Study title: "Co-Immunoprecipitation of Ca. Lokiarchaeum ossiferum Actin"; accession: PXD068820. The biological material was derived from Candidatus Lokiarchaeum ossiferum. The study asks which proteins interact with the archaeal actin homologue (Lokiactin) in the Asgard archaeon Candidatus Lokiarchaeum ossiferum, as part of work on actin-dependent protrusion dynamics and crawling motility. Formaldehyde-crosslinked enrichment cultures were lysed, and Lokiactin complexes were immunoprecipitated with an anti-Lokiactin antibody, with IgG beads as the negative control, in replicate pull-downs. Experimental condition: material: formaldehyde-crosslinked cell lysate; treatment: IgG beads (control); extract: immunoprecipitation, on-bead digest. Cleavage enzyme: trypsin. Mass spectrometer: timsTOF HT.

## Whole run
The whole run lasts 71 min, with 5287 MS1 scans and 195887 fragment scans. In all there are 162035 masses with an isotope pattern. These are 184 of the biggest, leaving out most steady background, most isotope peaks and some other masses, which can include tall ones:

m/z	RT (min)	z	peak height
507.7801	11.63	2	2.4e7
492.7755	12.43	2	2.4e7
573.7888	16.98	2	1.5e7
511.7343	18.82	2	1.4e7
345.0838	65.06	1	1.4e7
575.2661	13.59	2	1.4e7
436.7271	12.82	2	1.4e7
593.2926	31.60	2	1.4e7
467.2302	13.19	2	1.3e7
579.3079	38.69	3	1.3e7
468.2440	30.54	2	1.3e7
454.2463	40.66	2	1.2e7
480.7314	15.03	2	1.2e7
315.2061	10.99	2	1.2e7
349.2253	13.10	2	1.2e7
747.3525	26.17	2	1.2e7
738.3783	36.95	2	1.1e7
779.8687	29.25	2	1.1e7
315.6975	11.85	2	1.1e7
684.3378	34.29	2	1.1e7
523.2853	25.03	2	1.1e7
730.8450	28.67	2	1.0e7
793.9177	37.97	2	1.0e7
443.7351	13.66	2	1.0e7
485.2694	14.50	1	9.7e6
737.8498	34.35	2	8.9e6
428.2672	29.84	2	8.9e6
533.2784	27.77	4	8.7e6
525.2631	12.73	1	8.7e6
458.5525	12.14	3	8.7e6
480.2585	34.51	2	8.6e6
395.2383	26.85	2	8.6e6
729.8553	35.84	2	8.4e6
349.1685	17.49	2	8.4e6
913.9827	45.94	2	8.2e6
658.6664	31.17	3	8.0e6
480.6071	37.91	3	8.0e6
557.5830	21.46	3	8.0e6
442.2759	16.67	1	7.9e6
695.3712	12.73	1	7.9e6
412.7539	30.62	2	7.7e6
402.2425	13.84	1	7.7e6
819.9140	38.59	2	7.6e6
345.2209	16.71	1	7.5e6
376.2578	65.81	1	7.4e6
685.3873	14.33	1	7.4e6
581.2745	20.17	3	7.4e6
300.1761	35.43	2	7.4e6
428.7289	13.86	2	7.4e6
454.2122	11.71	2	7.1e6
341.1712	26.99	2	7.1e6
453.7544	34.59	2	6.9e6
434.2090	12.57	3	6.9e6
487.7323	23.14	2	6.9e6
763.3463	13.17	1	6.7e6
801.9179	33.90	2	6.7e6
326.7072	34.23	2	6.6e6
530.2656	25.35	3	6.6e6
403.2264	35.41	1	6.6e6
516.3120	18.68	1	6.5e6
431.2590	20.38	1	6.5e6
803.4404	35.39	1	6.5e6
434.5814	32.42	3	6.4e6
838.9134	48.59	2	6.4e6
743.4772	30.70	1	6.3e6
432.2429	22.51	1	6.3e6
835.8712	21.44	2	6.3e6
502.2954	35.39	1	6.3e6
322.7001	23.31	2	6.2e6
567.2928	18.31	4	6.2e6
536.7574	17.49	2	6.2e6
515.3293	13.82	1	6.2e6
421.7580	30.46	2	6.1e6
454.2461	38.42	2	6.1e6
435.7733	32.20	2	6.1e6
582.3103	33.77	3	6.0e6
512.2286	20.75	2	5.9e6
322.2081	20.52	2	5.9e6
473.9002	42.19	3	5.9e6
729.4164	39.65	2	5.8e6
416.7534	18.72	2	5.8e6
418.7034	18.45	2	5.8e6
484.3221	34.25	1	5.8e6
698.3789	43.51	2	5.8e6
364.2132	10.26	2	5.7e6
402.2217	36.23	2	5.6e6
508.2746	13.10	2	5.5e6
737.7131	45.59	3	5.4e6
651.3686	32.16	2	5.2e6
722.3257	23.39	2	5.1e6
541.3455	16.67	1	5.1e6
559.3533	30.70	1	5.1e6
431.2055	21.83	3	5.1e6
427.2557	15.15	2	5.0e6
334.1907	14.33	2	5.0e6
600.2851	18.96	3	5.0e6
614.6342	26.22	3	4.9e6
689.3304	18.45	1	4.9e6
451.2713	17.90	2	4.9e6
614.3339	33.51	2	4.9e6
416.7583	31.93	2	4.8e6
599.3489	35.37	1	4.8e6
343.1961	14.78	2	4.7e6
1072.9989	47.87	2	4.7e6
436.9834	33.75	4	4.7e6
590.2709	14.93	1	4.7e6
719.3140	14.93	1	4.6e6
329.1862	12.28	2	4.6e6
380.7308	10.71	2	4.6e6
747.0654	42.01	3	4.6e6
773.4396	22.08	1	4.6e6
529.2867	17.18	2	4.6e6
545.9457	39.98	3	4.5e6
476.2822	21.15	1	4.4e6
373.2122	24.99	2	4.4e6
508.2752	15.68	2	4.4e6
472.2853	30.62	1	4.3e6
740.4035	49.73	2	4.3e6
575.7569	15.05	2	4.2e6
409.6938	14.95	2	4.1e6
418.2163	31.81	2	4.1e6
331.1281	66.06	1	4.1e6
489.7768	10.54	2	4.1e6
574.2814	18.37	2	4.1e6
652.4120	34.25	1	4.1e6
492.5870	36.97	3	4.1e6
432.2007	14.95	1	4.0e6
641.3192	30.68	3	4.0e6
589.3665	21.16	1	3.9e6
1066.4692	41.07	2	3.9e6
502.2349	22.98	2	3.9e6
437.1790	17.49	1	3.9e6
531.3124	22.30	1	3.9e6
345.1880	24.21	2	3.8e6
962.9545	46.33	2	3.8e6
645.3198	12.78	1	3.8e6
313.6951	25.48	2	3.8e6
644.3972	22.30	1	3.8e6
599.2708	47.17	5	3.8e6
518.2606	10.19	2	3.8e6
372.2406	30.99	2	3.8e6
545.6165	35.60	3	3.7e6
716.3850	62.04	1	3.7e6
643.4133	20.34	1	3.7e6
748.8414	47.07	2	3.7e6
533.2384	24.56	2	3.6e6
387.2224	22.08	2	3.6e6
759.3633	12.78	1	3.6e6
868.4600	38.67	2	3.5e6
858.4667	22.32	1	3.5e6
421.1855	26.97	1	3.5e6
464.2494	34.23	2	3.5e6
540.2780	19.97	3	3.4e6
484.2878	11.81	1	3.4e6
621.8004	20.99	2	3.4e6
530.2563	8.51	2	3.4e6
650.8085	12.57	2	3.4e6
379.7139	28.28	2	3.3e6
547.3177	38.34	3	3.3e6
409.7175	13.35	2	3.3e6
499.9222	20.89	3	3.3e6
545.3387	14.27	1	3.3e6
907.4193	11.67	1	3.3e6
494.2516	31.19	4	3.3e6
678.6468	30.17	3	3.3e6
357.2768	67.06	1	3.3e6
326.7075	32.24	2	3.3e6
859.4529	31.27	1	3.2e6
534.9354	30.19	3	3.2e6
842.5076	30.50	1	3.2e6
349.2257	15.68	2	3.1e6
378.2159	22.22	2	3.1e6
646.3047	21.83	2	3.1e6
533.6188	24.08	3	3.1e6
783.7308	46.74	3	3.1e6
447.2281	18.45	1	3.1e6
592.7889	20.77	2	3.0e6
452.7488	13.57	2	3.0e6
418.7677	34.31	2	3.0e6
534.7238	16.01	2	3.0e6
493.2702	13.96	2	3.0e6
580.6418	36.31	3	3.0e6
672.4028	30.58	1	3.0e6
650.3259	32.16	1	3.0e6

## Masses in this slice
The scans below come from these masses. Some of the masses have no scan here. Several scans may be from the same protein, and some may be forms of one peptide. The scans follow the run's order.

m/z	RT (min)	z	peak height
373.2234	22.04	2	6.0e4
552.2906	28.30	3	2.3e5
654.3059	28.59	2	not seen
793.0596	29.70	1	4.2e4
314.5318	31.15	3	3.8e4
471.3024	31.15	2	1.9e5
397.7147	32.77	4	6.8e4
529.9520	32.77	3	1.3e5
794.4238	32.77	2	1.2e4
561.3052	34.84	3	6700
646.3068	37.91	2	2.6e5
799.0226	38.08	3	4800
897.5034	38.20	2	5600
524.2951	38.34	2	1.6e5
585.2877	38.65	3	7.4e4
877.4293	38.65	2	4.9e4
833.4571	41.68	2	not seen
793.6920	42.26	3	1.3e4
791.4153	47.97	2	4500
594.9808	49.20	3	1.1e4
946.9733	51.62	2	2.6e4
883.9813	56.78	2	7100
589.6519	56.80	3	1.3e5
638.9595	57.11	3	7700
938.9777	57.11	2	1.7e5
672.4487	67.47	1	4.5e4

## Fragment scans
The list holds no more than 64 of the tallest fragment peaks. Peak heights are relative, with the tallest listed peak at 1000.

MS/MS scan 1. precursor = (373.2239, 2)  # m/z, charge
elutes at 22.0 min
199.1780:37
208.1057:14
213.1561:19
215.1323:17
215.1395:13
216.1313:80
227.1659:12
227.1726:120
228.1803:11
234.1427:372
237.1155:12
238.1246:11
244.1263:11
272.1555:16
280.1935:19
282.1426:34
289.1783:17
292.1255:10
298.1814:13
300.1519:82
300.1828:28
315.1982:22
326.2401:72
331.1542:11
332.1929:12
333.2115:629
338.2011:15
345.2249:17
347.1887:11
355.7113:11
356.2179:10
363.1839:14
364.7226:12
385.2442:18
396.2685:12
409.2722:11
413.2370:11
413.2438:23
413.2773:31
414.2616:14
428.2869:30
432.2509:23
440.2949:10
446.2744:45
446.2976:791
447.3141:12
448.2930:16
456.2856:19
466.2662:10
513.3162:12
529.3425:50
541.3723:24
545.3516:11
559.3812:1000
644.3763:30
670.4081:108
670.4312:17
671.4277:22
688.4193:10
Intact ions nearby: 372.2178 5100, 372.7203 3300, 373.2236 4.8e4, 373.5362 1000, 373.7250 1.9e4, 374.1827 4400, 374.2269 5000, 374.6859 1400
Top candidate: GEIIVSK - 99%
Protein: 3-ketoacyl-CoA thiolase (NEF87_001581, A0ABY6HP46)
Fragment annotation:
int(II-CO): 199.1780
y4-NH3²⁺: 215.1395
y2-H2O: 216.1313
int(II): 227.1726
y2: 234.1427
a3: 272.1555
y5²⁺: 280.1935
b3-H2O: 282.1426
b3: 300.1519
y3-H2O: 315.1982
int(IIV): 326.2401
y3: 333.2115
int(EII): 356.2179
a4: 385.2442
b4: 413.2370
y4-H2O: 428.2869
y4: 446.2976
y5-H2O: 541.3723
y5: 559.3812
y6-H2O: 670.4081
y6: 688.4193

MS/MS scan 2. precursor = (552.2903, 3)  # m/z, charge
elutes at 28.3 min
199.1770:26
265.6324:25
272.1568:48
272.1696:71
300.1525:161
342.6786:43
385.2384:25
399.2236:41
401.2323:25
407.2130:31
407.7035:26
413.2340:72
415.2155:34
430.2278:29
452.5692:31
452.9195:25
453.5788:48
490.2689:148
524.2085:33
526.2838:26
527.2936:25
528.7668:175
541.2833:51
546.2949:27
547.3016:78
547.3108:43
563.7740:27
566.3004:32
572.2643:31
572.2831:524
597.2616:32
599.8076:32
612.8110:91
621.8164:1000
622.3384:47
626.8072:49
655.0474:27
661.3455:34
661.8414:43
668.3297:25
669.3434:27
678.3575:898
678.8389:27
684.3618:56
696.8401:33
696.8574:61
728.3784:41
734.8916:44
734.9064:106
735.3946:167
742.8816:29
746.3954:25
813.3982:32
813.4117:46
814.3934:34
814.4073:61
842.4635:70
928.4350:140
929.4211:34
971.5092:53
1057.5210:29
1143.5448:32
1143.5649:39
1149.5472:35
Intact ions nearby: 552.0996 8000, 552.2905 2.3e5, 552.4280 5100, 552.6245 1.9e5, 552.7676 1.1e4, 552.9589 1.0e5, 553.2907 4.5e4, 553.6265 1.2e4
Compared with scan 1, the neutral mass is about 909.42 Da heavier. Shared peaks include that scan's b3 and b4. Shifted by that mass, divided by the ion's charge: that scan's y2 to 1143.5448 (y9 here), y5²⁺ to 734.8916 (y12²⁺ here).
Top candidate: GEIIVSKDEHFQPR - 99%
Protein: 3-ketoacyl-CoA thiolase (NEF87_001581, A0ABY6HP46)
Fragment annotation:
a3: 272.1568
y2: 272.1696
b3: 300.1525
y5²⁺: 342.6786
b4: 413.2340
int(VSKD): 430.2278
y12³⁺: 490.2689
y8²⁺: 528.7668
prec-H2O³⁺: 546.2949
y4: 547.3016
y9-NH3²⁺: 563.7740
y9²⁺: 572.2831
y10-H2O²⁺: 612.8110
y10²⁺: 621.8164
y11-H2O²⁺: 669.3434
y11²⁺: 678.3575
y5: 684.3618
y12²⁺: 734.8916
y6: 813.3982
b8: 842.4635
y7: 928.4350
b9: 971.5092
y9: 1143.5448

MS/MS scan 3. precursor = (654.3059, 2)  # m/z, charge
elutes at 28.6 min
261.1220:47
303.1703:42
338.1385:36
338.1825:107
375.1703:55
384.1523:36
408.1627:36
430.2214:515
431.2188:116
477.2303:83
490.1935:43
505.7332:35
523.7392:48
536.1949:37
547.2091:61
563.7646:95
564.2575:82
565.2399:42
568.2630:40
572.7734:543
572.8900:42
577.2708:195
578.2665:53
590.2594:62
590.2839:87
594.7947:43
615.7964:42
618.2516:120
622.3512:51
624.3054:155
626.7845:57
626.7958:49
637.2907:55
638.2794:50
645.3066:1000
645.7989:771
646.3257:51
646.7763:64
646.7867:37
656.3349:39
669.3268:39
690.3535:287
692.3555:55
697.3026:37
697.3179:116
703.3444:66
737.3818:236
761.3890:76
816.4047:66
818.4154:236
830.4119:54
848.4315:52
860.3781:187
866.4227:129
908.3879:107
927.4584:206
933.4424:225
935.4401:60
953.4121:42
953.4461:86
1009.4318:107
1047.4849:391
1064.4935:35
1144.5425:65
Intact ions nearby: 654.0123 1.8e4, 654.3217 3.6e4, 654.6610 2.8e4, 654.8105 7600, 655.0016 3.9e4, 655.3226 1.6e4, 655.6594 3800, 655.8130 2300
Top candidate: YPNDGAIEW[Oxidation]AR - 70%
Protein: 3-ketoacyl-CoA thiolase (NEF87_001581, A0ABY6HP46), if the peptide is right
Fragment annotation:
b2: 261.1220
b3: 375.1703
int(PNDG): 384.1523
y3-H2O: 430.2214
b4: 490.1935
b5: 547.2091
y10-H2O²⁺: 563.7646
y10-NH3²⁺: 564.2575
y10²⁺: 572.7734
y4: 577.2708
a6: 590.2594
b6: 618.2516
prec-H2O²⁺: 645.3066
prec-NH3²⁺: 645.7989
y5: 690.3535
y6: 761.3890
y7: 818.4154
b8: 860.3781
y8: 933.4424
y9: 1047.4849
y10: 1144.5425

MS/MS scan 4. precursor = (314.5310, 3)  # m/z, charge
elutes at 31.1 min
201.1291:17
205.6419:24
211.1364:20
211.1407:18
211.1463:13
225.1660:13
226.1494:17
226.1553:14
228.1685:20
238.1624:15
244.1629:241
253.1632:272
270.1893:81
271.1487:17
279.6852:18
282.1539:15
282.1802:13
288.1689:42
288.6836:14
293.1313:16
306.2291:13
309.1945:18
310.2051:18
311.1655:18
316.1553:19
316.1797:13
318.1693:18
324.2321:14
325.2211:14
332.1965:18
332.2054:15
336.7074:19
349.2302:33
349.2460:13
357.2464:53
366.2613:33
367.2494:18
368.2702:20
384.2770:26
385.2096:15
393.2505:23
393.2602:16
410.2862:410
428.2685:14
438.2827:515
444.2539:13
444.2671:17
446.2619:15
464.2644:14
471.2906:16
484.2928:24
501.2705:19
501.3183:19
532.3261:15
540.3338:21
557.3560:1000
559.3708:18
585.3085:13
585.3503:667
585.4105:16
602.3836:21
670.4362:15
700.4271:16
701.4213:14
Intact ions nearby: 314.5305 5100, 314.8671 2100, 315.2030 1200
Top candidate: LRPAFIPK - 85%
Protein: 3-ketoacyl-CoA thiolase (NEF87_001581, A0ABY6HP46)
Fragment annotation:
y2-H2O: 226.1553
y2: 244.1629
b2-NH3: 253.1632
b2: 270.1893
int(AFI): 332.1965
y6²⁺: 336.7074
b3-H2O: 349.2302
y3: 357.2464
b3: 367.2494
a4: 410.2862
b4: 438.2827
a5: 557.3560
b5: 585.3503

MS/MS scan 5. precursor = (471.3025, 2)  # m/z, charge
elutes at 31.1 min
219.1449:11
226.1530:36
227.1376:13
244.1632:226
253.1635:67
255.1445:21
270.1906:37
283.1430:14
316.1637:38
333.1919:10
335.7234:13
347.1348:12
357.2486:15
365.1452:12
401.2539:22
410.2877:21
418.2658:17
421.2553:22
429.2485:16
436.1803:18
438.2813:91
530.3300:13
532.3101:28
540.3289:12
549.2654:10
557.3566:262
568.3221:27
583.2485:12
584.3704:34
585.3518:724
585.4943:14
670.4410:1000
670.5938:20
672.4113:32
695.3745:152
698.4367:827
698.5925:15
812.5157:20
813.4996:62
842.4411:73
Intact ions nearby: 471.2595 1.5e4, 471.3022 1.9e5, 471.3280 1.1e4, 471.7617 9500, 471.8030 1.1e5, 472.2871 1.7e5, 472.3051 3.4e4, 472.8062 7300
The same neutral mass as scan 4, at another charge and at about the same time. Shared peaks include that scan's b2, b4, b5, y2 and y3.
Top candidate: LRPAFIPK - 98%
Protein: 3-ketoacyl-CoA thiolase (NEF87_001581, A0ABY6HP46)
Fragment annotation:
y2-H2O: 226.1530
y2-NH3: 227.1376
y2: 244.1632
b2-NH3: 253.1635
b2: 270.1906
int(PAF): 316.1637
y3: 357.2486
a4: 410.2877
b4-NH3: 421.2553
int(PAFI): 429.2485
b4: 438.2813
a5: 557.3566
b5-NH3: 568.3221
b5: 585.3518
a6: 670.4410
y6: 672.4113
b6: 698.4367

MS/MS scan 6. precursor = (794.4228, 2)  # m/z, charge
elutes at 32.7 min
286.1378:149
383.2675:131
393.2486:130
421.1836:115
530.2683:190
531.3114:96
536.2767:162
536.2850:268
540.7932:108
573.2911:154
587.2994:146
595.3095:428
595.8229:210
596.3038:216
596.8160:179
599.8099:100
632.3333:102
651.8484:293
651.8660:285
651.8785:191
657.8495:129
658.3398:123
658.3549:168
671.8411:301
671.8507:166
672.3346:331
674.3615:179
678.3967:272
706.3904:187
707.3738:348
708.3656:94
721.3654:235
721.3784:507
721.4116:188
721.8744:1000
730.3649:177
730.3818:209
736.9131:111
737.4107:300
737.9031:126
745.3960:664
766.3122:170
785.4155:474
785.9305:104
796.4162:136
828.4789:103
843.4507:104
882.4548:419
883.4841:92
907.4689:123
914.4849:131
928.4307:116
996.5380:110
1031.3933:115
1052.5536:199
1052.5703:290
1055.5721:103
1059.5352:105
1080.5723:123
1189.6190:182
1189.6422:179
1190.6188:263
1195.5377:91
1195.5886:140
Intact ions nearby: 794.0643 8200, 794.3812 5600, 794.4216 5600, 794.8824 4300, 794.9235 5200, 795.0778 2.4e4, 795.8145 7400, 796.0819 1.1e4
Top candidate: DGLIHGLHAGSHFVK - 99%
Protein: 3-ketoacyl-CoA thiolase (NEF87_001581, A0ABY6HP46)
Fragment annotation:
b3: 286.1378
y3: 393.2486
b5: 536.2850
y11²⁺: 595.3095
y12²⁺: 651.8484
b13²⁺: 671.8411
y6: 674.3615
b7: 706.3904
b14²⁺: 721.3654
y14²⁺: 736.9131
y7: 745.3960
prec-H2O²⁺: 785.4155
b8: 843.4507
y8: 882.4548
b9: 914.4849
y10: 1052.5703
y11: 1189.6190
y11 isotope: 1190.6188
b12: 1195.5886

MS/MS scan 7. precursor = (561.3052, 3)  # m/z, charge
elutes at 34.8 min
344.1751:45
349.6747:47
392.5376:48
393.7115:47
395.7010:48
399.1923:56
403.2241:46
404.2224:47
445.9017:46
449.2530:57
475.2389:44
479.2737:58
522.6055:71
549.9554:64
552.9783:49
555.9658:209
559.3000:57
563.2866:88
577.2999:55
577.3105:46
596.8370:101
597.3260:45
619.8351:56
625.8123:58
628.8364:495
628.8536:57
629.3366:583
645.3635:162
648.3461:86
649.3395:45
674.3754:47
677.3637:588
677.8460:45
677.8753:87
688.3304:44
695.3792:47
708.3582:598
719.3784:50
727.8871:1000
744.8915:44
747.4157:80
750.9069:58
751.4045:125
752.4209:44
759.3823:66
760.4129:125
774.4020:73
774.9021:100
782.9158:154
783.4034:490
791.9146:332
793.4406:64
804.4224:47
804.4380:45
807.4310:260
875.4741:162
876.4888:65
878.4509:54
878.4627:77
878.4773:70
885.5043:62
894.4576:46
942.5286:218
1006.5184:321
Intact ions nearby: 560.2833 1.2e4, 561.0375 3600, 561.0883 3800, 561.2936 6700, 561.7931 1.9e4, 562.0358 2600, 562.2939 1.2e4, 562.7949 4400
Top candidate: VQTPHLGAAVM[Oxidation]TEAIK - 99%
Protein: 3-ketoacyl-CoA thiolase (NEF87_001581, A0ABY6HP46)
Fragment annotation:
b8-H2O²⁺: 393.7115
y7-NH3²⁺: 395.7010
y7²⁺: 404.2224
int(TPHL): 449.2530
b5: 563.2866
y12-CH4SO²⁺: 596.8370
y12-H2O²⁺: 619.8351
y12²⁺: 628.8364
y12²⁺ isotope: 629.3366
y13-CH4SO²⁺: 645.3635
y13²⁺: 677.3637
y6: 708.3582
y14-NH3²⁺: 719.3784
y14²⁺: 727.8871
b15-H2O²⁺: 759.3823
y15-H2O²⁺: 782.9158
y15-NH3²⁺: 783.4034
y15²⁺: 791.9146
b8: 804.4380
y7: 807.4310
b9: 875.4741
y8: 878.4627
y9-CH4SO: 885.5043
y10-CH4SO: 942.5286
y10: 1006.5184

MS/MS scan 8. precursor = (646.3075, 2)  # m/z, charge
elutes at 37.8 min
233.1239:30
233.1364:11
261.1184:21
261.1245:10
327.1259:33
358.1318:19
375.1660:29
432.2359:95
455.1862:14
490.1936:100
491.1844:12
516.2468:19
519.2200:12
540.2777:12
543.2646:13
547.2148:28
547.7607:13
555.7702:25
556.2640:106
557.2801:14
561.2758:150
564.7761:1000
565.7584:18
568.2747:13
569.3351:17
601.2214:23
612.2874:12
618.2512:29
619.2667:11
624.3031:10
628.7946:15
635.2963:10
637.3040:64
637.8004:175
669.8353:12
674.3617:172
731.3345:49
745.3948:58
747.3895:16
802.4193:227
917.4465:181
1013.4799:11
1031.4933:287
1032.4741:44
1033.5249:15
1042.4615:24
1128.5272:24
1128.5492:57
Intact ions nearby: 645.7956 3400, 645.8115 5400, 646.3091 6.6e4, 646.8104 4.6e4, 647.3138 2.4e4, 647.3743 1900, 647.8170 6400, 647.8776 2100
Top candidate: YPNDGAIEWAR - 99%
Protein: 3-ketoacyl-CoA thiolase (NEF87_001581, A0ABY6HP46)
Fragment annotation:
b2: 261.1245
b3: 375.1660
y3: 432.2359
int(PNDGA): 455.1862
b4: 490.1936
y9²⁺: 516.2468
a5: 519.2200
y4-H2O: 543.2646
b5: 547.2148
y10-H2O²⁺: 555.7702
y10-NH3²⁺: 556.2640
y4: 561.2758
y10²⁺: 564.7761
int(PNDGAI): 568.2747
b6-NH3: 601.2214
b6: 618.2512
prec-H2O²⁺: 637.3040
prec-NH3²⁺: 637.8004
y5: 674.3617
b7: 731.3345
y6: 745.3948
y7: 802.4193
y8: 917.4465
y9-H2O: 1013.4799
y9: 1031.4933
y10: 1128.5492

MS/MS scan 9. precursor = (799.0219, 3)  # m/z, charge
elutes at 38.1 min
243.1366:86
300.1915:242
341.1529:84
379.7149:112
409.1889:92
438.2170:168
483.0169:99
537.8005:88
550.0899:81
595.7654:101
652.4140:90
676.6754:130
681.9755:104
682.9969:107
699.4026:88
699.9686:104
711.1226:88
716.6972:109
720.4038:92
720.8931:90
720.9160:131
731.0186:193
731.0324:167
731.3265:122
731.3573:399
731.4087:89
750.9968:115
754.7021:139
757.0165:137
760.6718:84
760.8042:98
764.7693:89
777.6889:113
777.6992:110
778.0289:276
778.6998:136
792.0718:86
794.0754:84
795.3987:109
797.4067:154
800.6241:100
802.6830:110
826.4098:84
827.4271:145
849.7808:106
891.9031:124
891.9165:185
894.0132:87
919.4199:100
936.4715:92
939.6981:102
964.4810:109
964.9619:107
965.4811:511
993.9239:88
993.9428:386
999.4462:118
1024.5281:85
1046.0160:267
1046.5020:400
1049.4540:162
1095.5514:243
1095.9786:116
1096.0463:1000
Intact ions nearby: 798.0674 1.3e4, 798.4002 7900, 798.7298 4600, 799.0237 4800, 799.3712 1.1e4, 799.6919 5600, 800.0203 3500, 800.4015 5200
Top candidate: no confident match

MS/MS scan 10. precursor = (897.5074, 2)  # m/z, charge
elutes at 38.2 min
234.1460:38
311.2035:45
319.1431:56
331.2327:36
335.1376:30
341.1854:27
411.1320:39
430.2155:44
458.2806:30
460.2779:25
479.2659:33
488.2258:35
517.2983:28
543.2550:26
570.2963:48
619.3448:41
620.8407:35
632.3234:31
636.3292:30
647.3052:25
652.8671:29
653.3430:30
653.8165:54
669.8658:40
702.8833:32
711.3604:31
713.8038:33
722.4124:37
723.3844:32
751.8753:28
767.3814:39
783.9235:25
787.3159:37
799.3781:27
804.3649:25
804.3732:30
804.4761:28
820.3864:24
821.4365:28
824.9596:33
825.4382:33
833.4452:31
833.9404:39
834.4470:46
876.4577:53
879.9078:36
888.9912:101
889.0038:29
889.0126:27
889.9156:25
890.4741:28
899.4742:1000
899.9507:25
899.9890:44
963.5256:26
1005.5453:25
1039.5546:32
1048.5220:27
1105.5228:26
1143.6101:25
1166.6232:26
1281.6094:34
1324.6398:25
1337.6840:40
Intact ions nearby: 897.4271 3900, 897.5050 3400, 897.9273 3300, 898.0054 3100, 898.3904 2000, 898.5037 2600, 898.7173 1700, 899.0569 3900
Top candidate: KVQTPHLGAAVMTEAIK - 90%
Protein: 3-ketoacyl-CoA thiolase (NEF87_001581, A0ABY6HP46)
Fragment annotation:
y3: 331.2327
y4: 460.2779
y12²⁺: 620.8407
b14-H2O²⁺: 723.3844
y15²⁺: 783.9235
b7: 804.4761
y16²⁺: 833.4452
y16²⁺ isotope: 833.9404
y16²⁺ 2nd isotope: 834.4470
prec-NH3²⁺: 888.9912

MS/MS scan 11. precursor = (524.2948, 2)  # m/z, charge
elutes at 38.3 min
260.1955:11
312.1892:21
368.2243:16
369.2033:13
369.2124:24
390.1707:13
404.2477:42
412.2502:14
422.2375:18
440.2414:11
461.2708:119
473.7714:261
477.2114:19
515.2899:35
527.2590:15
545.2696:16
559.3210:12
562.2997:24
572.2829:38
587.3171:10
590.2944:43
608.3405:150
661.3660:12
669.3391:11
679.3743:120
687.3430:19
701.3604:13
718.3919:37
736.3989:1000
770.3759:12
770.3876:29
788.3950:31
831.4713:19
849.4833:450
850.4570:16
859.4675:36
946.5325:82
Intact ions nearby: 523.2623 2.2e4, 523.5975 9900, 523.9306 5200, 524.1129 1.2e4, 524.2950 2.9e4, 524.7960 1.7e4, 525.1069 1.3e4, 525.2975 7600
Top candidate: TPIGAFGGSLK - 99%
Protein: 3-ketoacyl-CoA thiolase (NEF87_001581, A0ABY6HP46)
Fragment annotation:
y2: 260.1955
b3: 312.1892
b4: 369.2124
y4: 404.2477
b5-H2O: 422.2375
y5: 461.2708
y10²⁺: 473.7714
prec-H2O²⁺: 515.2899
a6: 559.3210
b6: 587.3171
y6: 608.3405
y7-H2O: 661.3660
y7: 679.3743
b8: 701.3604
y8-H2O: 718.3919
y8: 736.3989
b9-H2O: 770.3876
b9: 788.3950
y9-H2O: 831.4713
y9: 849.4833
y10: 946.5325

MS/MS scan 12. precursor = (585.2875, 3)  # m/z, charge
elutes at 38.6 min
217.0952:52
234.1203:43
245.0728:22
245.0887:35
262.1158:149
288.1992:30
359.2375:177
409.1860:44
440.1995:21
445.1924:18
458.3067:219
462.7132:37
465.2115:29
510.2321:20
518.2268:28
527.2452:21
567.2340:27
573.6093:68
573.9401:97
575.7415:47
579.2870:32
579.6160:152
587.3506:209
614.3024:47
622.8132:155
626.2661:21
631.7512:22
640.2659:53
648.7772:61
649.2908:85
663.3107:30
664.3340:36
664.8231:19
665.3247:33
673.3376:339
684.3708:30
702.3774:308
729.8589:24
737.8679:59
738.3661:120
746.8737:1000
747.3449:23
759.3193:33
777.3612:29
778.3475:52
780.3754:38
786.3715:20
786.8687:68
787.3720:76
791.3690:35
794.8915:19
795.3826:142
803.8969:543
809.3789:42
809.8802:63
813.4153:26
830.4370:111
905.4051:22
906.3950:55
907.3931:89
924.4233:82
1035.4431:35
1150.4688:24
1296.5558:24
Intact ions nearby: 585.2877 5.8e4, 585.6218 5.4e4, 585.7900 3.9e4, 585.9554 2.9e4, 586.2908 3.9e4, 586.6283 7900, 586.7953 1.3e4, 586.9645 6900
Top candidate: FNFTREEQDEVALR - 99%
Protein: 3-ketoacyl-CoA thiolase (NEF87_001581, A0ABY6HP46)
Fragment annotation:
a2: 234.1203
b2-NH3: 245.0887
b2: 262.1158
y2: 288.1992
y3: 359.2375
b3: 409.1860
y4: 458.3067
b7²⁺: 462.7132
b4: 510.2321
b8-NH3²⁺: 518.2268
b9-NH3²⁺: 575.7415
prec-H2O³⁺: 579.2870
prec-NH3³⁺: 579.6160
y5: 587.3506
y10-NH3²⁺: 614.3024
y10²⁺: 622.8132
b10-NH3²⁺: 640.2659
b10²⁺: 648.7772
y11-H2O²⁺: 664.3340
y11-NH3²⁺: 664.8231
y11²⁺: 673.3376
y6-H2O: 684.3708
y6: 702.3774
y12-H2O²⁺: 737.8679
y12-NH3²⁺: 738.3661
y12²⁺: 746.8737
b6-H2O: 777.3612
b6-NH3: 778.3475
y13-H2O²⁺: 794.8915
b6: 795.3826
y13²⁺: 803.8969
y7-NH3: 813.4153
y7: 830.4370
b7-H2O: 906.3950
b7-NH3: 907.3931
b7: 924.4233
b8-NH3: 1035.4431
b9-NH3: 1150.4688
b10: 1296.5558

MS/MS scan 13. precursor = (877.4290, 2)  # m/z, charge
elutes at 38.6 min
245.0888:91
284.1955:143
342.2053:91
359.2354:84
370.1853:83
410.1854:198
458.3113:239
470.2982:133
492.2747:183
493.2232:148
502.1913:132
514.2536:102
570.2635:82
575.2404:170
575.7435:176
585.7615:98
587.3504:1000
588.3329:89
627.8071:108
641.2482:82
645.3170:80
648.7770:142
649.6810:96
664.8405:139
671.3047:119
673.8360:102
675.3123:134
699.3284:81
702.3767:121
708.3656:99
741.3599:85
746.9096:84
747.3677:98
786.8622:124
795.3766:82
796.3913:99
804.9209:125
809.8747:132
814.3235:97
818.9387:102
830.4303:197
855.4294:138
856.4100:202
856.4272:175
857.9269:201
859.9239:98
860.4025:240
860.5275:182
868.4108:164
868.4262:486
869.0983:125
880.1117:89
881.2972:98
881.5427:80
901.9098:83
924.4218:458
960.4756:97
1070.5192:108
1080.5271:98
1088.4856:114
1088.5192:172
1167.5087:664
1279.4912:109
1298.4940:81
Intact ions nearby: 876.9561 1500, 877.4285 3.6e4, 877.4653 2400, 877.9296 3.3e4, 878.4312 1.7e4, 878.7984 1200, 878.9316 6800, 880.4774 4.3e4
The same neutral mass as scan 12, at another charge and at about the same time. Recurring here: scan 12's b6, b7, b10²⁺, y3, y4, y5, y6 and y7.
Top candidate: FNFTREEQDEVALR - 99%
Protein: 3-ketoacyl-CoA thiolase (NEF87_001581, A0ABY6HP46)
Fragment annotation:
b2-NH3: 245.0888
int(VAL): 284.1955
y3: 359.2354
y4: 458.3113
b9-NH3²⁺: 575.7435
y5: 587.3504
b10²⁺: 648.7770
y6: 702.3767
b6: 795.3766
y7: 830.4303
prec-H2O²⁺: 868.4262
b7: 924.4218
y9-H2O: 1070.5192
y9: 1088.5192
b9: 1167.5087

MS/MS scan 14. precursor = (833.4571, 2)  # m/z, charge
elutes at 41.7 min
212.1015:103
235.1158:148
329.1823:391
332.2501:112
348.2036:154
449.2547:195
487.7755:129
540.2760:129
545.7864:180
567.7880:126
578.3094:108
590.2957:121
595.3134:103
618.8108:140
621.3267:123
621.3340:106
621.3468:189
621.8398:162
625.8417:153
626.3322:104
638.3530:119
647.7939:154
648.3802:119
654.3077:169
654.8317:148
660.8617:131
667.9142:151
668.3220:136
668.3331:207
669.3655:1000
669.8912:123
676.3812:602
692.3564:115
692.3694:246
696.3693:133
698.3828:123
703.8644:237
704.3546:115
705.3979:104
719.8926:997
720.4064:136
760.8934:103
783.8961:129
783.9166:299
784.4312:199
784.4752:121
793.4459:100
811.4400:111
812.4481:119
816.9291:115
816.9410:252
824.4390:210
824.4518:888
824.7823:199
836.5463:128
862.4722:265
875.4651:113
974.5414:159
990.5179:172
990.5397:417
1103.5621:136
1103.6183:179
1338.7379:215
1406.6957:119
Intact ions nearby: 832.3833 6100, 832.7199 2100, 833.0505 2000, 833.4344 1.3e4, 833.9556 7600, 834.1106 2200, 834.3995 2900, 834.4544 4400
Against scan 7, this peptide measures about 15.99 Da lighter. Recurring here: that scan's b9. Shifted by that mass, divided by the ion's charge: that scan's y6 to 692.3694, y8 to 862.4722, y10 to 990.5397, y13²⁺ to 669.3655, y14²⁺ to 719.8926.
Top candidate: VQTPHLGAAVMTEAIK - 99%
Protein: 3-ketoacyl-CoA thiolase (NEF87_001581, A0ABY6HP46)
Fragment annotation:
b3: 329.1823
int(PHL): 348.2036
int(TPHL): 449.2547
b10²⁺: 487.7755
b12-NH3²⁺: 595.3134
a6: 648.3802
y13-NH3²⁺: 660.8617
b13²⁺: 668.3331
y13²⁺: 669.3655
b6: 676.3812
y6: 692.3694
b14²⁺: 703.8644
y14²⁺: 719.8926
y15²⁺: 783.9166
prec-H2O²⁺: 824.4518
y8: 862.4722
b9: 875.4651
b10: 974.5414
y10: 990.5397
y11: 1103.6183
b14: 1406.6957

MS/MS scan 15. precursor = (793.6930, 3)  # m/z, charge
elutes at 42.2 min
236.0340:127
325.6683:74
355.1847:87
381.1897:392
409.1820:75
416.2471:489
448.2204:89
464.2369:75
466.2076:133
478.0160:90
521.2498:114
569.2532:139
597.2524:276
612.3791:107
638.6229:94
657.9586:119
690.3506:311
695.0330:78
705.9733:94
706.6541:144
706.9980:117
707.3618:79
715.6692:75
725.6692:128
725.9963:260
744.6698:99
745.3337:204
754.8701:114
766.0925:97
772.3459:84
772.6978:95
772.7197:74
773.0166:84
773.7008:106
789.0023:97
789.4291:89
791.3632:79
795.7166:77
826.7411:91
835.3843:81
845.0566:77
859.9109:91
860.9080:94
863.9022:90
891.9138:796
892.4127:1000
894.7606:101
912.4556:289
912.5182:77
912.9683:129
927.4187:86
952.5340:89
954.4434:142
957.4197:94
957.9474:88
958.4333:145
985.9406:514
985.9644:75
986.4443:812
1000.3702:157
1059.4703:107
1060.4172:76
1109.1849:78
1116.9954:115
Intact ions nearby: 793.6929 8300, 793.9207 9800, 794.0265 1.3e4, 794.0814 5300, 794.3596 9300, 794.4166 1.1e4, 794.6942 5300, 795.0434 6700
Top candidate: FGGFGMGGC[Carbamidomethyl]EPEHM[Oxidation]GLSPVPATK - 90%
Protein: 3-ketoacyl-CoA thiolase (NEF87_001581, A0ABY6HP46)
Fragment annotation:
a4: 381.1897
b4: 409.1820
y4: 416.2471
b5: 466.2076
a6: 569.2532
b6: 597.2524
y6: 612.3791
y13²⁺: 690.3506
y20³⁺: 706.6541
y22³⁺: 744.6698
y14²⁺: 754.8701
y17-CH4SO²⁺: 859.9109
y17²⁺: 891.9138
y17²⁺ isotope: 892.4127
y18²⁺: 957.4197
y19²⁺: 985.9406
y19²⁺ isotope: 986.4443
b10: 1000.3702
y20²⁺: 1059.4703
b22²⁺: 1116.9954

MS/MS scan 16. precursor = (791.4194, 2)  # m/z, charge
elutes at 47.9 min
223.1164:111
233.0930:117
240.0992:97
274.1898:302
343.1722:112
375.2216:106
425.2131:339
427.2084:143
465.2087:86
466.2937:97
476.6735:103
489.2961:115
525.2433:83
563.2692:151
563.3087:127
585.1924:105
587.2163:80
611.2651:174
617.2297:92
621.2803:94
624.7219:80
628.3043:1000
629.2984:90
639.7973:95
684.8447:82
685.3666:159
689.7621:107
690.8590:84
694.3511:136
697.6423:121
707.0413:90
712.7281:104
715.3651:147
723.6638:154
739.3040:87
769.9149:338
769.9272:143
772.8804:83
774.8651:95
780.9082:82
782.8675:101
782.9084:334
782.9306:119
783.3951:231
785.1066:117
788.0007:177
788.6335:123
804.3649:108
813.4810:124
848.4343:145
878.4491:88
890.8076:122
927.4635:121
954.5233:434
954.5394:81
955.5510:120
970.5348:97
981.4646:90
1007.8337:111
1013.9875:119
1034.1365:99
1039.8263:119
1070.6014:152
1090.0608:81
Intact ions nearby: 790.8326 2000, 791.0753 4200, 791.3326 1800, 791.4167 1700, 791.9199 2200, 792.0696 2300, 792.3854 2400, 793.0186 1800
Top candidate: not identified

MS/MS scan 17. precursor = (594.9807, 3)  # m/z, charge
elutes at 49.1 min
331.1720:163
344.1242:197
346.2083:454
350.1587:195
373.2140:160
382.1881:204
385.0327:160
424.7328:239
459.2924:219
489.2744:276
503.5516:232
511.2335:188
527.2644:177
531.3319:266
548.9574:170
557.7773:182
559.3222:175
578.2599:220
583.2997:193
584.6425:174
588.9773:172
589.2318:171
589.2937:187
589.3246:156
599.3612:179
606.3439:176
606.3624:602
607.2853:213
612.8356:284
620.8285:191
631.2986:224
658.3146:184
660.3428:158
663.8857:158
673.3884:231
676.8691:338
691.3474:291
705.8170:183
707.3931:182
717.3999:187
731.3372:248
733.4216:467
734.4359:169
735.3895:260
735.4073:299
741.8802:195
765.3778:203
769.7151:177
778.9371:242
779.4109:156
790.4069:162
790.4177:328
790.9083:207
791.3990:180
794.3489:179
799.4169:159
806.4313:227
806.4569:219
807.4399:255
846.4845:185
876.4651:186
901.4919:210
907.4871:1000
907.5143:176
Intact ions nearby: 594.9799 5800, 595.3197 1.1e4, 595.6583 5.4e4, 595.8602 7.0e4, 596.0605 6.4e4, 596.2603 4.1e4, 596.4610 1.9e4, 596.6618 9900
Top candidate: GKPYIM[Oxidation]GLTAEFLAQK - 99%
Protein: 3-ketoacyl-CoA thiolase (NEF87_001581, A0ABY6HP46)
Fragment annotation:
y3: 346.2083
b7²⁺: 382.1881
y4: 459.2924
a5: 531.3319
b5: 559.3222
int(PYIM[Oxidation]G): 578.2599
prec-H2O³⁺: 588.9773
b11²⁺: 589.2937
y5: 606.3624
int(PYIM[Oxidation]GL): 691.3474
y6-H2O: 717.3999
y6: 735.4073
y13-H2O²⁺: 741.8802
y14-H2O²⁺: 790.4177
y14-NH3²⁺: 790.9083
y14²⁺: 799.4169
y7: 806.4313
b8: 876.4651
y8: 907.4871

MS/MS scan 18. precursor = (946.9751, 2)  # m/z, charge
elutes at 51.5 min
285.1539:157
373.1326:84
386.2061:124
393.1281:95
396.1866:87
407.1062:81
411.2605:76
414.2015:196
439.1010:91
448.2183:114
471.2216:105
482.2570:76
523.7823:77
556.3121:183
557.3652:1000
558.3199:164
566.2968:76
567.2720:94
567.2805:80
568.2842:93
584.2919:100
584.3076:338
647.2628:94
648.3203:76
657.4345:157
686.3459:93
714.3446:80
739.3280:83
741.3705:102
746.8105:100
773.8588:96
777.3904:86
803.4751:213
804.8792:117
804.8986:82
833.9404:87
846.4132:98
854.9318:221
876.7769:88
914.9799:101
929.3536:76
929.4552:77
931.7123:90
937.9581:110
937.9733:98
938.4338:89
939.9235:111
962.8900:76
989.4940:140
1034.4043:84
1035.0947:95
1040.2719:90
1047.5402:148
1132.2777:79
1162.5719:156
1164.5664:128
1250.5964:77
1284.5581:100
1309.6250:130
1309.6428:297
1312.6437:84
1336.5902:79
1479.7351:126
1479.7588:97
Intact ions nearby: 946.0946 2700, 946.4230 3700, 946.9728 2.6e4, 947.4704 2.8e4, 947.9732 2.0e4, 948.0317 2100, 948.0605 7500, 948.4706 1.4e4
Top candidate: ANVEGIFDDEM[Oxidation]VPITVK - 99%
Protein: 3-ketoacyl-CoA thiolase (NEF87_001581, A0ABY6HP46)
Fragment annotation:
b3: 285.1539
a4: 386.2061
b4-H2O: 396.1866
int(VPIT): 411.2605
b4: 414.2015
b5: 471.2216
a6: 556.3121
y5: 557.3652
b6-H2O: 566.2968
b6-NH3: 567.2805
b6: 584.3076
b7-NH3: 714.3446
y7: 803.4751
y14²⁺: 804.8986
b8: 846.4132
prec-CH4SO²⁺: 914.9799
prec-H2O²⁺: 937.9581
y9: 1047.5402
y10: 1162.5719
y11: 1309.6428
b12: 1336.5902
y13: 1479.7351

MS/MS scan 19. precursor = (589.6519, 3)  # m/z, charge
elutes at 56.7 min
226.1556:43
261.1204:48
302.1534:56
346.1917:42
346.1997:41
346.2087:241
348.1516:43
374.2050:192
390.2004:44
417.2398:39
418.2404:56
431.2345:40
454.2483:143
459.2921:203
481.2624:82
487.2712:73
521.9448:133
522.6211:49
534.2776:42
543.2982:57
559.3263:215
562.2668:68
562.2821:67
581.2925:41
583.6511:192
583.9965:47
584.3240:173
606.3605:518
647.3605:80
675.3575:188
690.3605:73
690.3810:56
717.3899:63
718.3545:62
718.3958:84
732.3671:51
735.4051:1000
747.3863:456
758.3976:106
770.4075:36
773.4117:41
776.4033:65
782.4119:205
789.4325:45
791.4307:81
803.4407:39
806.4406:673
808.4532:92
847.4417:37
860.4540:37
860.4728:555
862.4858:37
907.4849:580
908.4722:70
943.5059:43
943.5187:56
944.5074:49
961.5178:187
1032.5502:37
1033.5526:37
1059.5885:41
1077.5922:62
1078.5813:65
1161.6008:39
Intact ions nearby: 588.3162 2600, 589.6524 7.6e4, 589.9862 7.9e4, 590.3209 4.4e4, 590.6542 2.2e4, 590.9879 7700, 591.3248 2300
Against scan 17, this peptide measures about 15.99 Da lighter. The peaks in common include that scan's b5, y3, y4, y5, y6, y7 and y8. Moved by the same mass, divided by the ion's charge: that scan's b8 to 860.4728, y14²⁺ to 791.4307.
Top candidate: GKPYIMGLTAEFLAQK - 99%
Protein: 3-ketoacyl-CoA thiolase (NEF87_001581, A0ABY6HP46)
Fragment annotation:
int(KP): 226.1556
int(IMG): 302.1534
y3: 346.2087
int(PYI): 374.2050
int(EFL): 390.2004
y8²⁺: 454.2483
y4: 459.2921
b9²⁺: 481.2624
b5: 559.3263
int(PYIMG): 562.2668
prec-H2O³⁺: 583.6511
y5: 606.3605
int(PYIMGL): 675.3575
b6: 690.3605
y6-H2O: 717.3899
y6: 735.4051
b7: 747.3863
y14-H2O²⁺: 782.4119
y14²⁺: 791.4307
y7: 806.4406
b8: 860.4728
y8: 907.4849
b9-H2O: 943.5059
b9-H2O isotope: 944.5074
b9: 961.5178
b10: 1032.5502
b10 isotope: 1033.5526
y10-H2O: 1059.5885
y10: 1077.5922
b11: 1161.6008

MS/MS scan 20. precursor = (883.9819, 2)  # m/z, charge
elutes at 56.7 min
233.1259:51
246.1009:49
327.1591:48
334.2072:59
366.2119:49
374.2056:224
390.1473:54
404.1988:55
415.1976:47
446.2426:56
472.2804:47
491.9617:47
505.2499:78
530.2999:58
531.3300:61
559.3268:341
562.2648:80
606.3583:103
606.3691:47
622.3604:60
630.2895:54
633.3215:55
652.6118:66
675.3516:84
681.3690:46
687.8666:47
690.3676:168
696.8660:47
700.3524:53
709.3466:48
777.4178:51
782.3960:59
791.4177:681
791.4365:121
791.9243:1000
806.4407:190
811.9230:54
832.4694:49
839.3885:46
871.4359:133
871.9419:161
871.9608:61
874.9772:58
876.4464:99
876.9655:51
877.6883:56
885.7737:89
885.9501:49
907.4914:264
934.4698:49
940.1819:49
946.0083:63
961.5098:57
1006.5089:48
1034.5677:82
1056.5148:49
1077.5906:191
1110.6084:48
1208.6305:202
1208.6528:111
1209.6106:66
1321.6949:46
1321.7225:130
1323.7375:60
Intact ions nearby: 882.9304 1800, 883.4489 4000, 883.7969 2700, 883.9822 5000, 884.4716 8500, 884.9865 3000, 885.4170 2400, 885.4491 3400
Same neutral mass as scan 19, in a different charge state and at about the same time. Shared peaks include scan 19's b5, b6, b9, y5, y7, y8, y10 and y14²⁺.
Top candidate: GKPYIMGLTAEFLAQK - 90%
Protein: 3-ketoacyl-CoA thiolase (NEF87_001581, A0ABY6HP46)
Fragment annotation:
int(PYI): 374.2056
b4: 446.2426
int(PYIM): 505.2499
y10-H2O²⁺: 530.2999
a5: 531.3300
b5: 559.3268
y5: 606.3583
int(PYIMGL): 675.3516
b6: 690.3676
y14²⁺: 791.4177
y14²⁺ isotope: 791.9243
y7: 806.4407
prec-H2O²⁺: 874.9772
y8: 907.4914
b9: 961.5098
y10: 1077.5906
y11: 1208.6305
y12: 1321.7225

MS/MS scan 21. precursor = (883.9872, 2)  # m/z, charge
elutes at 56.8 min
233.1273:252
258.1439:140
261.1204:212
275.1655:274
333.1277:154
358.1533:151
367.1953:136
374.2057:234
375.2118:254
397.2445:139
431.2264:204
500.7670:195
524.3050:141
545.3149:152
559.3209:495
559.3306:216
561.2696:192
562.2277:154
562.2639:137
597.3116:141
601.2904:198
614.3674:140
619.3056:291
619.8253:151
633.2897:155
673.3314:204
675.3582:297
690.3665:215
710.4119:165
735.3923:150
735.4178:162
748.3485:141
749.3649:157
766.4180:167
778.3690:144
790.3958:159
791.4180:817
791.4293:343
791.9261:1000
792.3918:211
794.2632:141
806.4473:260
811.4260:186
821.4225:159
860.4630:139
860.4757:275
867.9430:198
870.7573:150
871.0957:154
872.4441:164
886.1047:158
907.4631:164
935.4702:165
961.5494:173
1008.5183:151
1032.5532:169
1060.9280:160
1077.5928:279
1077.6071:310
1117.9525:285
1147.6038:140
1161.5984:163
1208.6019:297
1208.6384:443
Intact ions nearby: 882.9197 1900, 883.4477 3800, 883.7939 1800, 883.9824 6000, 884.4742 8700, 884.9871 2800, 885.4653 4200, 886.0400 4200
Same precursor as scan 20 and at about the same time. Shared peaks include scan 20's b5, b6, y7, y10, y11 and y14²⁺.
Top candidate: GKPYIMGLTAEFLAQK - 90%
Protein: 3-ketoacyl-CoA thiolase (NEF87_001581, A0ABY6HP46)
Fragment annotation:
y2-NH3: 258.1439
int(PYI): 374.2057
b5: 559.3209
b6-NH3: 673.3314
int(PYIMGL): 675.3582
b6: 690.3665
y6: 735.3923
y14²⁺: 791.4180
y14²⁺ isotope: 791.9261
y7: 806.4473
b8: 860.4757
b10: 1032.5532
y10: 1077.5928
b11: 1161.5984
y11: 1208.6384

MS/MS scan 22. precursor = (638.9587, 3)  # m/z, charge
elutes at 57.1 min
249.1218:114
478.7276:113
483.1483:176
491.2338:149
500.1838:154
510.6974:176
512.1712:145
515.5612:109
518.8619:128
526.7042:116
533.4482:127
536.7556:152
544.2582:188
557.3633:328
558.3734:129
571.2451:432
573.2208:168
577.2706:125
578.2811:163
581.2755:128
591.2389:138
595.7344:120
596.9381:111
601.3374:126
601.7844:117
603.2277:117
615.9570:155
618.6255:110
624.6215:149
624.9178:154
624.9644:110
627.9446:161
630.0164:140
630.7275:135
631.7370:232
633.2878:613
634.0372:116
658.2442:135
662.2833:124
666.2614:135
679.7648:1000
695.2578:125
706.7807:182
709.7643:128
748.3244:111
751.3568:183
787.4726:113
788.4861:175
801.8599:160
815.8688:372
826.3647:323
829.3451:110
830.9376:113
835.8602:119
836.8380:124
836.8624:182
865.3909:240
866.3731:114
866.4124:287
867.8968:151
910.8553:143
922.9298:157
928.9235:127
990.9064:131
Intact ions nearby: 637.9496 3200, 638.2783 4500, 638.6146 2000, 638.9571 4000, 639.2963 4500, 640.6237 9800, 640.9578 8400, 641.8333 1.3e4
Top candidate: ANVEGIFDDEMVPITVK plus a calcium ion in place of two protons (+37.947 Da), site not determined - 40%
Protein: 3-ketoacyl-CoA thiolase (NEF87_001581, A0ABY6HP46), if the peptide is right
Fragment annotation:
y5: 557.3633
y15³⁺: 577.2706
prec-NH3³⁺: 633.2878
y13²⁺: 751.3568
y7: 787.4726
y14²⁺: 815.8688

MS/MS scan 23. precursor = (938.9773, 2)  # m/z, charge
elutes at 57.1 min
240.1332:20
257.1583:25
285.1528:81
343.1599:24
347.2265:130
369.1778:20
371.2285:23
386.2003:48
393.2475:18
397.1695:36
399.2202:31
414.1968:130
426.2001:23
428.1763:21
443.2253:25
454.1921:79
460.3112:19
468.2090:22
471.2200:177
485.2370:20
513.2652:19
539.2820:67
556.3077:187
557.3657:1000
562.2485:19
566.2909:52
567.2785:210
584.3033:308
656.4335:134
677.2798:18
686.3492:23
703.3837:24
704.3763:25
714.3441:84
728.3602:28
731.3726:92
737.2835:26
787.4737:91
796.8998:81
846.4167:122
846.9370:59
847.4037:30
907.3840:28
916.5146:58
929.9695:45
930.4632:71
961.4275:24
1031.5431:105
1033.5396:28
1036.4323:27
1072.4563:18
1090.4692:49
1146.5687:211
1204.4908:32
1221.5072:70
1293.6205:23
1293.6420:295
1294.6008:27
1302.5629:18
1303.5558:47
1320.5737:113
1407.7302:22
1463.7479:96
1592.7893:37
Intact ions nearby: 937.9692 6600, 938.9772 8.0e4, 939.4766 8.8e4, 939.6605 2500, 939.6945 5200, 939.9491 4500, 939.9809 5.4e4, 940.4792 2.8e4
Relative to scan 18, this peptide measures about 16.00 Da lighter. The peaks in common include scan 18's b3, b4, b5, b6 and y5. Shifted by that mass: that scan's b12 to 1320.5737, y7 to 787.4737, y9 to 1031.5431, y10 to 1146.5687, y11 to 1293.6420.
Top candidate: ANVEGIFDDEMVPITVK - 99%
Protein: 3-ketoacyl-CoA thiolase (NEF87_001581, A0ABY6HP46)
Fragment annotation:
a3: 257.1583
b3: 285.1528
int(NVE): 343.1599
y3: 347.2265
a4: 386.2003
b4-NH3: 397.1695
int(VEGI): 399.2202
b4: 414.1968
a5: 443.2253
b5-NH3: 454.1921
y4: 460.3112
b5: 471.2200
a6: 556.3077
y5: 557.3657
b6-H2O: 566.2909
b6-NH3: 567.2785
b6: 584.3033
y6: 656.4335
b7-NH3: 714.3441
b7: 731.3726
y7: 787.4737
y14²⁺: 796.8998
y8: 916.5146
prec-H2O²⁺: 929.9695
prec-NH3²⁺: 930.4632
b9: 961.4275
y9: 1031.5431
b10-H2O: 1072.4563
b10: 1090.4692
y10: 1146.5687
b11-NH3: 1204.4908
b11: 1221.5072
y11: 1293.6420
b12-H2O: 1302.5629
b12-NH3: 1303.5558
b12: 1320.5737
y13: 1463.7479
y14: 1592.7893

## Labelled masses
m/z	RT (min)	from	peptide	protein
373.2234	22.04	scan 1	GEIIVSK	3-ketoacyl-CoA thiolase (A0ABY6HP46)
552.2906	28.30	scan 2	GEIIVSKDEHFQPR	3-ketoacyl-CoA thiolase (A0ABY6HP46)
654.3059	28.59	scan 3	YPNDGAIEW[Oxidation]AR (uncertain)	3-ketoacyl-CoA thiolase (A0ABY6HP46), if the peptide is right
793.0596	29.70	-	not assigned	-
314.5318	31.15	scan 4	LRPAFIPK	3-ketoacyl-CoA thiolase (A0ABY6HP46)
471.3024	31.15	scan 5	LRPAFIPK	3-ketoacyl-CoA thiolase (A0ABY6HP46)
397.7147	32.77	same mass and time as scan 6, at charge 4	DGLIHGLHAGSHFVK	3-ketoacyl-CoA thiolase (A0ABY6HP46)
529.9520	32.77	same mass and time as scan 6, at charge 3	DGLIHGLHAGSHFVK	3-ketoacyl-CoA thiolase (A0ABY6HP46)
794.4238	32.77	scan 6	DGLIHGLHAGSHFVK	3-ketoacyl-CoA thiolase (A0ABY6HP46)
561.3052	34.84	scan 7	VQTPHLGAAVM[Oxidation]TEAIK	3-ketoacyl-CoA thiolase (A0ABY6HP46)
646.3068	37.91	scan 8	YPNDGAIEWAR	3-ketoacyl-CoA thiolase (A0ABY6HP46)
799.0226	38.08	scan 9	not assigned	-
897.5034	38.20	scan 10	KVQTPHLGAAVMTEAIK	3-ketoacyl-CoA thiolase (A0ABY6HP46)
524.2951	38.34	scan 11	TPIGAFGGSLK	3-ketoacyl-CoA thiolase (A0ABY6HP46)
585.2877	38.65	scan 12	FNFTREEQDEVALR	3-ketoacyl-CoA thiolase (A0ABY6HP46)
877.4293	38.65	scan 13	FNFTREEQDEVALR	3-ketoacyl-CoA thiolase (A0ABY6HP46)
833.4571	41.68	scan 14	VQTPHLGAAVMTEAIK	3-ketoacyl-CoA thiolase (A0ABY6HP46)
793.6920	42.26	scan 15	FGGFGMGGC[Carbamidomethyl]EPEHM[Oxidation]GLSPVPATK	3-ketoacyl-CoA thiolase (A0ABY6HP46)
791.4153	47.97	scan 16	not assigned	-
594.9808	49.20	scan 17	GKPYIM[Oxidation]GLTAEFLAQK	3-ketoacyl-CoA thiolase (A0ABY6HP46)
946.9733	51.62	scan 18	ANVEGIFDDEM[Oxidation]VPITVK	3-ketoacyl-CoA thiolase (A0ABY6HP46)
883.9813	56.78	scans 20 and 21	GKPYIMGLTAEFLAQK	3-ketoacyl-CoA thiolase (A0ABY6HP46)
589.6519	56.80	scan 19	GKPYIMGLTAEFLAQK	3-ketoacyl-CoA thiolase (A0ABY6HP46)
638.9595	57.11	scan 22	ANVEGIFDDEMVPITVK and a calcium ion in place of two protons (+37.947 Da), position not fixed by the fragments (only a guess)	3-ketoacyl-CoA thiolase (A0ABY6HP46), if the peptide is right
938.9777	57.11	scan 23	ANVEGIFDDEMVPITVK	3-ketoacyl-CoA thiolase (A0ABY6HP46)
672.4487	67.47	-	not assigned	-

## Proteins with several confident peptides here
- Scans 1, 2, 4, 5, 6, 7, 8, 10, 11, 12, 13, 14, 15, 17, 18, 19, 20, 21 and 23: 12 peptides of 3-ketoacyl-CoA thiolase (NEF87_001581, A0ABY6HP46). These scans cover residues 81-108, 210-265, 273-289, 294-307, 316-323 and 361-383 of its 478 residues. Scans 3 and 22 may belong here too.